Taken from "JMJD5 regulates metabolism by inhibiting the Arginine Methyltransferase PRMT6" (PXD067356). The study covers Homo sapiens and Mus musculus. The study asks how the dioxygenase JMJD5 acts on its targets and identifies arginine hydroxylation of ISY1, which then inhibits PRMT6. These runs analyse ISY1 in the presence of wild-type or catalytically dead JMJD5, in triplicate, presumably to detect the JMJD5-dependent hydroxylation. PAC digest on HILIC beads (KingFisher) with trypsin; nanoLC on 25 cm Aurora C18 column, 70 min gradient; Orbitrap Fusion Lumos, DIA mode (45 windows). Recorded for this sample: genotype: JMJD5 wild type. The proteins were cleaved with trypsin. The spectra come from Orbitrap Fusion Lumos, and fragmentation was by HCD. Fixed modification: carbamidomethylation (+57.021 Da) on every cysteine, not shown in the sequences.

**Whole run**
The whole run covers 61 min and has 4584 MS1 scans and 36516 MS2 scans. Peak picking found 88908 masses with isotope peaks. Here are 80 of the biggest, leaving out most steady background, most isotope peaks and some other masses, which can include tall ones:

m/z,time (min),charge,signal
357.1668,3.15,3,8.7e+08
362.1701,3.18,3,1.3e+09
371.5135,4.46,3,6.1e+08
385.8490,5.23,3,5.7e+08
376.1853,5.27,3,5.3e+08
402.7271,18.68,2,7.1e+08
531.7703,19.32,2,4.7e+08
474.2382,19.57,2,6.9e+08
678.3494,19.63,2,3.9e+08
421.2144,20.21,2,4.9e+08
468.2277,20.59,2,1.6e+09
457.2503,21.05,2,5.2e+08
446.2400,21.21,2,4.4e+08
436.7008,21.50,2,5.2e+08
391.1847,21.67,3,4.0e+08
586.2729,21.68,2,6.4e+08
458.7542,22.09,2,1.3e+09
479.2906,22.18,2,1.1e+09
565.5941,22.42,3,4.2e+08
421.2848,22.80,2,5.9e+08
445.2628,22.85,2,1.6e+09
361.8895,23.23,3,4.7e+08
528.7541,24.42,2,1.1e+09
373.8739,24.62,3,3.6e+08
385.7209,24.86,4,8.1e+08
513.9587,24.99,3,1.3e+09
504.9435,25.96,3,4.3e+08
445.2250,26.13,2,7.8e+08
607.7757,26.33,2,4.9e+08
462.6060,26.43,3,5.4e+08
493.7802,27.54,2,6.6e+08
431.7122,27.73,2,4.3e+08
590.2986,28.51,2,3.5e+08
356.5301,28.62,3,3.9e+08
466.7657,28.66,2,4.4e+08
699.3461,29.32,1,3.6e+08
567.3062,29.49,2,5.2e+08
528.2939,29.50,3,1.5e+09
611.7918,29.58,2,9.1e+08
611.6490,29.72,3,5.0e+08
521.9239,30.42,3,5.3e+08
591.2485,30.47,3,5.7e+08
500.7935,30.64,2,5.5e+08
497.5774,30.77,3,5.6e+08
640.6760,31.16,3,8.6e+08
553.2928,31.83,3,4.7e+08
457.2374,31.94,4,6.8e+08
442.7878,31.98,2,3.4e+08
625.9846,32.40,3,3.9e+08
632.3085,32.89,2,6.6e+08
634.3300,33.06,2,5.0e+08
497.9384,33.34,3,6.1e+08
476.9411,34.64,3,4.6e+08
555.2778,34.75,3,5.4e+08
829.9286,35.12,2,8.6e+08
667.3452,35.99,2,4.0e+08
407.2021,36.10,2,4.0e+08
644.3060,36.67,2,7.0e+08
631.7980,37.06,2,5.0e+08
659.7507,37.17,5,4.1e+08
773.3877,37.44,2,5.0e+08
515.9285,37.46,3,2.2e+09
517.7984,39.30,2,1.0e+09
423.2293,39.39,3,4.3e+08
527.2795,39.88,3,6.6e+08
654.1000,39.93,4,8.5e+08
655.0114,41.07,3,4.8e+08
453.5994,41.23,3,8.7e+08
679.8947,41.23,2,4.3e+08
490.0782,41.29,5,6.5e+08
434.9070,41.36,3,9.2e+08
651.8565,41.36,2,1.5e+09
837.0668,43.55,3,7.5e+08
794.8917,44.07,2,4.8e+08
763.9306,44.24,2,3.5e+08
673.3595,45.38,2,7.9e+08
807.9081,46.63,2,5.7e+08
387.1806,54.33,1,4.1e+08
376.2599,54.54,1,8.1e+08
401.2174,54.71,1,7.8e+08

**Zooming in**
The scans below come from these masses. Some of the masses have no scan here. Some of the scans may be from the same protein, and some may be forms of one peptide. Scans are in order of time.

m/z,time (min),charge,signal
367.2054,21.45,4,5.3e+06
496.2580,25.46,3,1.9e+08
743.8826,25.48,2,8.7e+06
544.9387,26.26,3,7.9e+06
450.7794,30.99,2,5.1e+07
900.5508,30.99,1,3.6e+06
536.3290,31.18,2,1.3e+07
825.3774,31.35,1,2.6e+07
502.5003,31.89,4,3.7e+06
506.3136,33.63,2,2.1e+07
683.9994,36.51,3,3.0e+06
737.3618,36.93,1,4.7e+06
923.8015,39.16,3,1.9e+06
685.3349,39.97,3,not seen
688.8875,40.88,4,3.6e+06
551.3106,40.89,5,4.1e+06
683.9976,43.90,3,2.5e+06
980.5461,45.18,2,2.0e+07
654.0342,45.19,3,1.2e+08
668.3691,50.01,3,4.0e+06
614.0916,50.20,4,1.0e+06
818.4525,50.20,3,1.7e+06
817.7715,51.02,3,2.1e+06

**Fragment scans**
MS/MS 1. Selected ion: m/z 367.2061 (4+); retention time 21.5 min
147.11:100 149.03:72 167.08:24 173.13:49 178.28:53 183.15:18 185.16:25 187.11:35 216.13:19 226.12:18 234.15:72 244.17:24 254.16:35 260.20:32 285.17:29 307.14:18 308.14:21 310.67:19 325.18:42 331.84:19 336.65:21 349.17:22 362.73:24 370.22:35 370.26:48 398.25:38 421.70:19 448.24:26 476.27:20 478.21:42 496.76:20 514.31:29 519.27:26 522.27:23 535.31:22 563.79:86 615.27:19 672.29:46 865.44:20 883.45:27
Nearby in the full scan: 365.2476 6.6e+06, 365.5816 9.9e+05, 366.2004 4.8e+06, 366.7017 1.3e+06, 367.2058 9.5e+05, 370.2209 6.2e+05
Ions assigned: y1 at 147.11, y2 at 234.15, b2 at 285.17, b3 at 398.25, b4 at 535.31, b5++ at 325.18, b7 at 883.45, y2-H2O at 216.13, b7-H2O at 865.44, a3 at 370.26
Proposed sequence: RQIHNFSHLVSK
How sure: 99%
Lower-ranked matches: none
Source protein: Large subunit GTPase 1 homolog (LSG1, Q9H089)

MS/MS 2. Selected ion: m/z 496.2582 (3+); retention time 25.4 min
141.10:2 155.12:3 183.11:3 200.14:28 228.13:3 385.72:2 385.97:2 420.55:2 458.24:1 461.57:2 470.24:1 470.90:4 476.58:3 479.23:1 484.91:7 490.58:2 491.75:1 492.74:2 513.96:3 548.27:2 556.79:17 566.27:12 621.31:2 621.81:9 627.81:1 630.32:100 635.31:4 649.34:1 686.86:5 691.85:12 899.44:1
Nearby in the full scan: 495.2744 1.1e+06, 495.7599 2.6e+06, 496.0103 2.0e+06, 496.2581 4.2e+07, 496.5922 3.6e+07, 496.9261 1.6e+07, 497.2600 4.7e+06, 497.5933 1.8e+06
Ions assigned: y5 at 649.34, y7 at 899.44, y9++ at 556.79, y10++ at 630.32, y10+++ at 420.55, y11++ at 686.86, y11+++ at 458.24, b2 at 228.13, y9-NH3++ at 548.27, y10-H2O++ at 621.31, y10-NH3++ at 621.81, a2 at 200.14, precursor-NH3+++ at 490.58
Proposed sequence: NIFGRYSSQRMK
How sure: 90%
Lower-ranked matches: none
Source protein: CDK5 regulatory subunit-associated protein 3 (CDK5RAP3, Q96JB5)

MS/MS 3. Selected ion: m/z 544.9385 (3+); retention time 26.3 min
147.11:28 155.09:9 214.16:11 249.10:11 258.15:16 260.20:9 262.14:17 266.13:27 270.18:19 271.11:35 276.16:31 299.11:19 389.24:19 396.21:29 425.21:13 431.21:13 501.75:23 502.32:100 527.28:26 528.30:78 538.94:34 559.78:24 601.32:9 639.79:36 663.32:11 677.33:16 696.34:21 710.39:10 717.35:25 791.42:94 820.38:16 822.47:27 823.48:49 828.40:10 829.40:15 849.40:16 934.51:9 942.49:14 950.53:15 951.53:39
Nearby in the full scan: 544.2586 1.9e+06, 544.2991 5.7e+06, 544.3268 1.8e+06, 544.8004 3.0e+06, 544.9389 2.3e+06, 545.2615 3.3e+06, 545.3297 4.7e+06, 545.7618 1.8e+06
Ions assigned: y1 at 147.11, y2 at 262.14, y7 at 820.38, y11++ at 559.78, y12++ at 639.79, y13++ at 696.34, b13-H2O++ at 677.33, a2 at 214.16, precursor-H2O+++ at 538.94
Proposed sequence: QLLCGAAVGTREDDK
How sure: 90%
Lower-ranked matches: none
Source protein: Inosine-5'-monophosphate dehydrogenase 1 (IMPDH1, P20839)

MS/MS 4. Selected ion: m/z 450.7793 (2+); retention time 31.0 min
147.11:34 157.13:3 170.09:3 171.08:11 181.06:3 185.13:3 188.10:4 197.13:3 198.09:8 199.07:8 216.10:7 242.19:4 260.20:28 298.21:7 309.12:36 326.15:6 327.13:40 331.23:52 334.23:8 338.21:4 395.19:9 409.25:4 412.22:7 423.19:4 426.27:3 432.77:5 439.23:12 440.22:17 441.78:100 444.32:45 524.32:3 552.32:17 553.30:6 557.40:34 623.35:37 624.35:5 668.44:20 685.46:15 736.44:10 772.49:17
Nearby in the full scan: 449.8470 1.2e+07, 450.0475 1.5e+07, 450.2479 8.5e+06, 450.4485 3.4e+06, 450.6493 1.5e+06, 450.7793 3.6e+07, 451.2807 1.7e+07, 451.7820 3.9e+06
Ions assigned: y1 at 147.11, y2 at 260.20, y3 at 331.23, y4 at 444.32, y5 at 557.40, y6 at 685.46, y7 at 772.49, b2 at 216.10, y2-H2O at 242.19, y6-NH3 at 668.44, b2-H2O at 198.09, b2-NH3 at 199.07, b3-H2O at 326.15, b3-NH3 at 327.13, b4-H2O at 439.23, b4-NH3 at 440.22, b5-H2O at 552.32, b5-NH3 at 553.30, b6-H2O at 623.35, b7-H2O at 736.44, a2 at 188.10, precursor-H2O++ at 441.78, internal LA-CO at 157.13, internal LA at 185.13, internal LLA at 298.21, internal QLLA at 426.27
Proposed sequence: QSQLLALK
How sure: 99%
Lower-ranked matches: none
Source protein: CDK5 regulatory subunit-associated protein 3 (CDK5RAP3, Q96JB5)

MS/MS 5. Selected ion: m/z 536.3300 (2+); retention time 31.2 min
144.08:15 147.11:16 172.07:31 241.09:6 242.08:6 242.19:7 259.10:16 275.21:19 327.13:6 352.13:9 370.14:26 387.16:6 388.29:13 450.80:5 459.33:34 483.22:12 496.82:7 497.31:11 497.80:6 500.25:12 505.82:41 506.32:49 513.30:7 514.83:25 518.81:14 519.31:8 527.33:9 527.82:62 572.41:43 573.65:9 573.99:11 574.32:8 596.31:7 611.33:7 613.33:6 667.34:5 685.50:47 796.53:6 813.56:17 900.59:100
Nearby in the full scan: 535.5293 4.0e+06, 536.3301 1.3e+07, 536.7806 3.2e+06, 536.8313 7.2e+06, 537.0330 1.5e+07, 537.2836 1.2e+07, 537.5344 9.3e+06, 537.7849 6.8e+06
Ions assigned: y1 at 147.11, y2 at 275.21, y3 at 388.29, y4 at 459.33, y5 at 572.41, y6 at 685.50, y7 at 813.56, y8 at 900.59, y8++ at 450.80, b1 at 172.07, b2 at 259.10, b3 at 387.16, b4 at 500.25, b5 at 613.33, y7-NH3 at 796.53, b2-H2O at 241.09, b2-NH3 at 242.08, b3-NH3 at 370.14, b4-NH3 at 483.22, b5-NH3 at 596.31, b6-NH3 at 667.34, a1 at 144.08, precursor-H2O++ at 527.33, precursor-NH3++ at 527.82, internal LK at 242.19
Proposed sequence: [+43.0058]-QSQLLALKK
How sure: 80%
Lower-ranked matches: another sequence or form (confidence 20%)
Source protein: CDK5 regulatory subunit-associated protein 3 (CDK5RAP3, Q96JB5), if the peptide is right

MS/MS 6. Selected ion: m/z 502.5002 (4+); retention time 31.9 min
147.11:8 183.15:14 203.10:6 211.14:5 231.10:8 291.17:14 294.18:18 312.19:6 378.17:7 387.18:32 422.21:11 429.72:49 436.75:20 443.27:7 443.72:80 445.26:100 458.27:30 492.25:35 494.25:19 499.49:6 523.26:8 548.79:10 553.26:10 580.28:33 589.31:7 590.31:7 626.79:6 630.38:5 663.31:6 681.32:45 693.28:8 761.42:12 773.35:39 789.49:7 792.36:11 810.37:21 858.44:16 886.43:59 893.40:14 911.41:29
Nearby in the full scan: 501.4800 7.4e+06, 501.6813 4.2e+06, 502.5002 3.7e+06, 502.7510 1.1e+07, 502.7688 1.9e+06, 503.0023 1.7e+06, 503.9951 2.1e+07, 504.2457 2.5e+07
Ions assigned: y1 at 147.11, y3 at 291.17, y4 at 422.21, y5 at 523.26, y6 at 580.28, y7 at 681.32, y8 at 810.37, y9 at 911.41, b7 at 773.35, b7++ at 387.18, b8 at 886.43, b8++ at 443.72, b9++ at 492.25, b10++ at 548.79, y7-H2O at 663.31, y8-H2O at 792.36, y9-H2O at 893.40, b7-H2O++ at 378.17, b11-H2O++ at 590.31, a8 at 858.44, internal IP-CO at 183.15, internal TE-CO at 203.10, internal IP at 211.14, internal TE at 231.10, internal PIT-H2O at 294.18, internal PIT at 312.19
Proposed sequence: MRHGFSGIPITETGTMGSK
How sure: 99%
Lower-ranked matches: none
Source protein: Inosine-5'-monophosphate dehydrogenase 1 (IMPDH1, P20839)

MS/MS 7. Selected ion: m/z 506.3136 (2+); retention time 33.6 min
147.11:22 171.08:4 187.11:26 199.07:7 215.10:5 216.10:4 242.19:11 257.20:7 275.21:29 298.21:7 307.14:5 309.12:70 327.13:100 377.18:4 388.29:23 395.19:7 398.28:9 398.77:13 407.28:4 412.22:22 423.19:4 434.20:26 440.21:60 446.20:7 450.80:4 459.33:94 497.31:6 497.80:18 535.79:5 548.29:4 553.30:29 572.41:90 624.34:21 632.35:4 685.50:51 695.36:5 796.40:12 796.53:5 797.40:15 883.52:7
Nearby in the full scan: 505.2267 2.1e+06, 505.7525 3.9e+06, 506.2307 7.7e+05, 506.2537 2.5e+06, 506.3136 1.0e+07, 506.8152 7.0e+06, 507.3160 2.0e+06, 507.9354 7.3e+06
Ions assigned: y1 at 147.11, y2 at 275.21, y3 at 388.29, y4 at 459.33, y5 at 572.41, y6 at 685.50, y7++ at 407.28, y8++ at 450.80, b2 at 199.07, b3 at 327.13, b4 at 440.21, b5 at 553.30, b6 at 624.34, y2-H2O at 257.20, y7-NH3 at 796.53, y7-NH3++ at 398.77, b3-H2O at 309.12, b4-NH3 at 423.19, a2 at 171.08, a4 at 412.22, precursor-H2O++ at 497.31, precursor-NH3++ at 497.80, internal SQ at 216.10, internal LK at 242.19, internal LLA at 298.21
Proposed sequence: [-17.0265]-QSQLLALKK
How sure: 99%
Lower-ranked matches: none
Source protein: CDK5 regulatory subunit-associated protein 3 (CDK5RAP3, Q96JB5)

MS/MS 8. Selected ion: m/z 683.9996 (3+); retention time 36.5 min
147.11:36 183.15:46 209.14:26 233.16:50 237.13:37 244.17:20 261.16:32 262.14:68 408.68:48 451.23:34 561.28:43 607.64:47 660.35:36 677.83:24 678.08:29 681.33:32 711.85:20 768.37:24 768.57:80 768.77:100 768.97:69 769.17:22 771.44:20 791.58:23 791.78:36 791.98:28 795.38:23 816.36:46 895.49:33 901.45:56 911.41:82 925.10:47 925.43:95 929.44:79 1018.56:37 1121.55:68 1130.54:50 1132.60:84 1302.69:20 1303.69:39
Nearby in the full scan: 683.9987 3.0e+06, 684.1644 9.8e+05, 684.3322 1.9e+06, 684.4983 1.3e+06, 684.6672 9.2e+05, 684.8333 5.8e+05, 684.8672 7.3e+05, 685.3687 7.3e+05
Ions assigned: y1 at 147.11, y7 at 681.33, y9 at 911.41, y11 at 1121.55, y11++ at 561.28, b7 at 816.36, b7++ at 408.68, b8 at 929.44, a8 at 901.45
Proposed sequence: [+43.0058]-MRHGFSGIPITETGTMGSK
How sure: 25%
Lower-ranked matches: another sequence or form (confidence 75%)
Source protein: Inosine-5'-monophosphate dehydrogenase 1 (IMPDH1, P20839), if the peptide is right

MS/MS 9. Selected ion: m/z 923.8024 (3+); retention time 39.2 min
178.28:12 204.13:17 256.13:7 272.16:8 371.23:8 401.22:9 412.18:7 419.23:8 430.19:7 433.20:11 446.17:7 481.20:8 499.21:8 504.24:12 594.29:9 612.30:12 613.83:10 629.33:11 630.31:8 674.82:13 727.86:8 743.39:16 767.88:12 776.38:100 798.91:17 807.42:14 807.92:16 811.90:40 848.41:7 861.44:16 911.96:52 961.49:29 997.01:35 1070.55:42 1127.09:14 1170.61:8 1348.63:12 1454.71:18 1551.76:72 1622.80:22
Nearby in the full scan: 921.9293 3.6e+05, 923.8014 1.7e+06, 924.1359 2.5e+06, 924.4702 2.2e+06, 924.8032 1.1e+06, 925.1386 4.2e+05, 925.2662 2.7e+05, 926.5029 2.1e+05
Ions assigned: y2 at 204.13, y5 at 433.20, y6 at 504.24, y15 at 1454.71, y15++ at 727.86, y16 at 1551.76, y16++ at 776.38, y17 at 1622.80, y17++ at 811.90, y18++ at 861.44, y19++ at 911.96, y20++ at 961.49, y21++ at 997.01, y22++ at 1070.55, y23++ at 1127.09, y24++ at 1170.61, b5 at 430.19, b7 at 630.31, b9 at 848.41, y16-NH3++ at 767.88, b5-H2O at 412.18, b6-H2O at 499.21, b7-H2O at 612.30, internal GPT at 256.13, internal AVT at 272.16, internal AVTV at 371.23, internal SLFA at 419.23
Proposed sequence: SSGPTSLFAVTVAPPGARQGQQQAGGDGK
How sure: 90%
Lower-ranked matches: none
Source protein: a variant or close relative of Heterogeneous nuclear ribonucleoprotein U (HNRNPU, Q00839)

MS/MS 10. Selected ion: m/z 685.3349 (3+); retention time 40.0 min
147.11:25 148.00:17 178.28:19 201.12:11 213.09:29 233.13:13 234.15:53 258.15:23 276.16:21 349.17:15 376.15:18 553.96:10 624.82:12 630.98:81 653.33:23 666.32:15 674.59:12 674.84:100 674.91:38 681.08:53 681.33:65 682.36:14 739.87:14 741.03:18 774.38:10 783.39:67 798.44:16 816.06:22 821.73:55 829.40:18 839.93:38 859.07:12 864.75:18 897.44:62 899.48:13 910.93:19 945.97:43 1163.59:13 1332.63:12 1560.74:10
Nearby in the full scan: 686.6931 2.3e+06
Ions assigned: y1 at 147.11, y2 at 234.15, y3 at 349.17, y10 at 1163.59, y12++ at 682.36, y13++ at 739.87, y14++ at 783.39, y15++ at 839.93, y16++ at 897.44, y17++ at 945.97, y17+++ at 630.98, b3 at 376.15, b16++ at 910.93, y14-H2O++ at 774.38, a2 at 233.13
Proposed sequence: YPDISDSISTERILDDSK
How sure: 99%
Lower-ranked matches: none
Source protein: MAX gene-associated protein (MGA, Q8IWI9)

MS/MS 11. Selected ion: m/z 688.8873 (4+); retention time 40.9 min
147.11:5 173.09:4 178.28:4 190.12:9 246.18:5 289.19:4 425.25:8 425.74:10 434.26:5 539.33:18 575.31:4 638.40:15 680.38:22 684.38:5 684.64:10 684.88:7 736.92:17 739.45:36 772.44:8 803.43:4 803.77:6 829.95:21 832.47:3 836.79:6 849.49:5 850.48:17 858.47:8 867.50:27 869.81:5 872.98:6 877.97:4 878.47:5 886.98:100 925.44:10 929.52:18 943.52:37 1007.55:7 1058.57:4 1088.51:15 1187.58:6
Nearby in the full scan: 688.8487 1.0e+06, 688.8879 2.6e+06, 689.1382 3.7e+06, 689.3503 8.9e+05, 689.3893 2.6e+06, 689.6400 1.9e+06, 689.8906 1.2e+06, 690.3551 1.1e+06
Ions assigned: y1 at 147.11, y2 at 246.18, y5 at 539.33, y6 at 638.40, y7 at 739.45, y8 at 867.50, y8++ at 434.26, b10++ at 575.31, b12++ at 680.38, b13++ at 736.92, b14++ at 772.44, b15++ at 829.95, b16++ at 858.47, b17++ at 886.98, b18++ at 943.52, b19++ at 1007.55, b23+++ at 803.43, y8-H2O at 849.49, y8-NH3 at 850.48, y8-H2O++ at 425.25, y8-NH3++ at 425.74, b17-H2O++ at 877.97, precursor-H2O++++ at 684.38, precursor-NH3++++ at 684.64, precursor-NH3++++ iso1 at 684.88, b23+++ iso1 at 803.77, b17-H2O++ iso1 at 878.47
Proposed sequence: VAEYARRFGVPIIADGGIQTVGHVVK
How sure: 99%
Lower-ranked matches: none
Source protein: Inosine-5'-monophosphate dehydrogenase 1 (IMPDH1, P20839)

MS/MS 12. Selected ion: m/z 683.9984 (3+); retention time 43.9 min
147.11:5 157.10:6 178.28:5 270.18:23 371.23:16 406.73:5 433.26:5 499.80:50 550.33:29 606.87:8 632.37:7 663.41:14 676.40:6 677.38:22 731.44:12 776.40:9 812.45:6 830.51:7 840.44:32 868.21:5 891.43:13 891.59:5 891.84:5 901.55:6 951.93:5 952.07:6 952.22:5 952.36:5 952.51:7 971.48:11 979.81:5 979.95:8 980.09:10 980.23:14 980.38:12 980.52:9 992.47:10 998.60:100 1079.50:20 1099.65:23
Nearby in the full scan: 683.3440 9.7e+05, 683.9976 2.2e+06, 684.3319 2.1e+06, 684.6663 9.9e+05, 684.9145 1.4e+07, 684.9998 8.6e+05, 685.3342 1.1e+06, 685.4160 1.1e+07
Ions assigned: y1 at 147.11, y6 at 776.40, y7 at 891.43, y8 at 992.47, y9 at 1079.50, b3 at 433.26, b5 at 677.38, b6 at 840.44, b7 at 971.48, a6 at 812.45
Proposed sequence: YRIPFYMSTDCENLLK
How sure: 99%
Lower-ranked matches: none
Source protein: Serine/threonine-protein kinase MARK2 (MARK2, Q7KZI7) (or a close relative)

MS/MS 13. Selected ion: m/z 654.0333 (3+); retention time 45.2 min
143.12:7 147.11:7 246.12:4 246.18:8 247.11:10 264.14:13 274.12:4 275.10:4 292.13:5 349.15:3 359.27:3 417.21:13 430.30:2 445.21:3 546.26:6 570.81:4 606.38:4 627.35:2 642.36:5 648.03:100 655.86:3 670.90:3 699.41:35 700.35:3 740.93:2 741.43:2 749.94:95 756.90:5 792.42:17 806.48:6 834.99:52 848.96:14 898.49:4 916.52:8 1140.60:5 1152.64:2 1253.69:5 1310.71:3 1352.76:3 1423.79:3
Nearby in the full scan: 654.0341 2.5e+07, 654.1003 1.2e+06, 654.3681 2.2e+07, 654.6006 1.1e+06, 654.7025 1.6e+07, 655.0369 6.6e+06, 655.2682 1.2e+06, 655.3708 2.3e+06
Ions assigned: y1 at 147.11, y2 at 246.18, y3 at 359.27, y4 at 430.30, y11++ at 606.38, y12++ at 670.90, y13++ at 699.41, y14++ at 749.94, y15++ at 806.48, y16++ at 834.99, y17++ at 916.52, b2 at 292.13, b3 at 349.15, y14-H2O++ at 740.93, y14-NH3++ at 741.43, b2-H2O at 274.12, b2-NH3 at 275.10, b4-NH3 at 445.21, b5-NH3 at 546.26, b13-H2O++ at 700.35, b14-H2O++ at 756.90, b15-H2O++ at 792.42, b16-H2O++ at 848.96, b17-H2O++ at 898.49, a2 at 264.14, precursor-H2O+++ at 648.03
Proposed sequence: QYGITGENVRGELLALVK
How sure: 99%
Lower-ranked matches: none
Source protein: CDK5 regulatory subunit-associated protein 3 (CDK5RAP3, Q96JB5)

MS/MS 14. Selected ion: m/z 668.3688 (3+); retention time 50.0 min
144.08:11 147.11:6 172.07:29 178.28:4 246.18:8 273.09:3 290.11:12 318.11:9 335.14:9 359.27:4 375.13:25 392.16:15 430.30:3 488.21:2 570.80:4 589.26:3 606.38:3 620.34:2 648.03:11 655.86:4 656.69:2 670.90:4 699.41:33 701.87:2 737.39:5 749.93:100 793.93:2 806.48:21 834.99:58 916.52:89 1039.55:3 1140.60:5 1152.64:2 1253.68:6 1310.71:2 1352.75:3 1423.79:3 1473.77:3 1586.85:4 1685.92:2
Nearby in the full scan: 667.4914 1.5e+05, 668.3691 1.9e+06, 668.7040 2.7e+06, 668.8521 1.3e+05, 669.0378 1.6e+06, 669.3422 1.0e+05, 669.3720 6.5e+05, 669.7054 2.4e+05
Ions assigned: y1 at 147.11, y2 at 246.18, y3 at 359.27, y4 at 430.30, y11++ at 606.38, y12++ at 670.90, y13++ at 699.41, y14++ at 749.93, y15++ at 806.48, y16++ at 834.99, y17++ at 916.52, b1 at 172.07, b2 at 335.14, b3 at 392.16, b2-NH3 at 318.11, b3-NH3 at 375.13, b4-NH3 at 488.21, b5-NH3 at 589.26, a1 at 144.08
Proposed sequence: [+43.0058]-QYGITGENVRGELLALVK
How sure: 50%
Lower-ranked matches: another sequence or form (confidence 50%)
Source protein: CDK5 regulatory subunit-associated protein 3 (CDK5RAP3, Q96JB5), if the peptide is right

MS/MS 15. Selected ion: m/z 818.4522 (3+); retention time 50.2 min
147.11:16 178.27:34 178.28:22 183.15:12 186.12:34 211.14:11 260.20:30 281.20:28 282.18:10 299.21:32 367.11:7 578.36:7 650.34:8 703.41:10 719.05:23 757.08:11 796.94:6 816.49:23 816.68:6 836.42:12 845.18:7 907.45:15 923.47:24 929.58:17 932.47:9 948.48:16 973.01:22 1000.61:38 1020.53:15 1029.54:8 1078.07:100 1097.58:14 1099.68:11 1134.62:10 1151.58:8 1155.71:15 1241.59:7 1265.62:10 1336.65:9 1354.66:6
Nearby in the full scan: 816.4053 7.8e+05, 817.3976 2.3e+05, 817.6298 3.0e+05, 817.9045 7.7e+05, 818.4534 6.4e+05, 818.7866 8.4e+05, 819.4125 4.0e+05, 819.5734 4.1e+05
Ions assigned: y1 at 147.11, y2 at 260.20, y6 at 703.41, y7 at 816.49, y8 at 929.58, y9 at 1000.61, y10 at 1099.68, y16++ at 923.47, y17++ at 973.01, y18++ at 1029.54, y19++ at 1078.07, y19+++ at 719.05, y20++ at 1134.62, b2 at 186.12, b3 at 299.21, b11 at 1241.59, b12 at 1354.66, b20++ at 1097.58, y18-H2O++ at 1020.53, b3-H2O at 281.20, b3-NH3 at 282.18, b12-H2O at 1336.65, internal LP-CO at 183.15, internal LP at 211.14
Proposed sequence: GKLPIVNDCDELVAIIARTDLK
How sure: 99%
Lower-ranked matches: none
Source protein: Inosine-5'-monophosphate dehydrogenase 1 (IMPDH1, P20839)

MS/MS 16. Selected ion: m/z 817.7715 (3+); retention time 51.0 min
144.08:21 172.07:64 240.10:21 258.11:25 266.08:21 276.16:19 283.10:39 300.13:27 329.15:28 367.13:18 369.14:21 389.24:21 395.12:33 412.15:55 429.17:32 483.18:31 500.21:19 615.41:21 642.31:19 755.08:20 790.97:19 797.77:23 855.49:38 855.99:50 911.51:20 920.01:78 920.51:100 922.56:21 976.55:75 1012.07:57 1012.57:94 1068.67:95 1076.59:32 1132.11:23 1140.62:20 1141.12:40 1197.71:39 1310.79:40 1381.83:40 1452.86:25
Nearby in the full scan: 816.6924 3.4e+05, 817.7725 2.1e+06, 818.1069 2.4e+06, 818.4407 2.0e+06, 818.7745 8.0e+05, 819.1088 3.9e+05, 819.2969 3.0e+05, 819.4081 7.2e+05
Ions assigned: y2 at 276.16, y3 at 389.24, y5 at 615.41, y9 at 1068.67, y10 at 1197.71, y11 at 1310.79, y12 at 1381.83, y13 at 1452.86, y14++ at 790.97, y15++ at 855.49, y16++ at 920.01, y17++ at 976.55, y18++ at 1012.07, y19++ at 1076.59, y20++ at 1140.62, b1 at 172.07, b2 at 300.13, b3 at 429.17, b4 at 500.21, y20-NH3++ at 1132.11, b2-NH3 at 283.10, b3-NH3 at 412.15, b4-NH3 at 483.18, a1 at 144.08, internal QE-H2O at 240.10, internal QE at 258.11, internal QEA at 329.15, y15++ iso1 at 855.99, y16++ iso1 at 920.51, y18++ iso1 at 1012.57, y20++ iso1 at 1141.12
Proposed sequence: [+43.0058]-QQEALEEQAALEPKLDLLLEK
How sure: 65%
Lower-ranked matches: another sequence or form (confidence 35%)
Source protein: CDK5 regulatory subunit-associated protein 3 (CDK5RAP3, Q96JB5), if the peptide is right

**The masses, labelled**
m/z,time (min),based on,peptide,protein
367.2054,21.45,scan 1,RQIHNFSHLVSK,LSG1
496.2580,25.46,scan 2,NIFGRYSSQRMK,CDK5RAP3
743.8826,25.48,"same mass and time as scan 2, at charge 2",NIFGRYSSQRMK,CDK5RAP3
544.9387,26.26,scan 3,QLLCGAAVGTREDDK,IMPDH1
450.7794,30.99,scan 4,QSQLLALK,CDK5RAP3
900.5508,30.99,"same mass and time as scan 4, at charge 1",QSQLLALK,CDK5RAP3
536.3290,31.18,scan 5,[+43.0058]-QSQLLALKK (uncertain),"CDK5RAP3, if the peptide is right"
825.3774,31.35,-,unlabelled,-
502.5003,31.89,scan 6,MRHGFSGIPITETGTMGSK,IMPDH1
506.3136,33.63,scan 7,[-17.0265]-QSQLLALKK,CDK5RAP3
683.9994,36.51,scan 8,[+43.0058]-MRHGFSGIPITETGTMGSK (only a guess),"IMPDH1, if the peptide is right"
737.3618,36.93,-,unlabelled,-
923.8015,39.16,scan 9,SSGPTSLFAVTVAPPGARQGQQQAGGDGK,a variant or close relative of HNRNPU
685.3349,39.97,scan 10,YPDISDSISTERILDDSK,MGA
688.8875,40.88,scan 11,VAEYARRFGVPIIADGGIQTVGHVVK,IMPDH1
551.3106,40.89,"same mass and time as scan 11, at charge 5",VAEYARRFGVPIIADGGIQTVGHVVK,IMPDH1
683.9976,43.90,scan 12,YRIPFYMSTDCENLLK,MARK2 (or a close relative)
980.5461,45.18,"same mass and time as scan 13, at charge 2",QYGITGENVRGELLALVK,CDK5RAP3
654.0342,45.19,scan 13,QYGITGENVRGELLALVK,CDK5RAP3
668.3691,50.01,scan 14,[+43.0058]-QYGITGENVRGELLALVK (only a guess),"CDK5RAP3, if the peptide is right"
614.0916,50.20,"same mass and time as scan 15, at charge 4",GKLPIVNDCDELVAIIARTDLK,IMPDH1
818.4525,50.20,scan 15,GKLPIVNDCDELVAIIARTDLK,IMPDH1
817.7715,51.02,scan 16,[+43.0058]-QQEALEEQAALEPKLDLLLEK (uncertain),"CDK5RAP3, if the peptide is right"

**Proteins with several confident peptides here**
- Scans 2, 4, 7 and 13: 4 peptides of CDK5 regulatory subunit-associated protein 3 (CDK5RAP3, Q96JB5). These scans cover residues 84-95, 167-184 and 443-451 of its 506 residues. Scans 5, 14 and 16 may belong here too.
- Scans 3, 6, 11 and 15: 4 peptides of Inosine-5'-monophosphate dehydrogenase 1 (IMPDH1, P20839). These scans cover residues 135-153, 207-228, 243-257 and 350-375 of its 514 residues. Scan 8 may belong here too.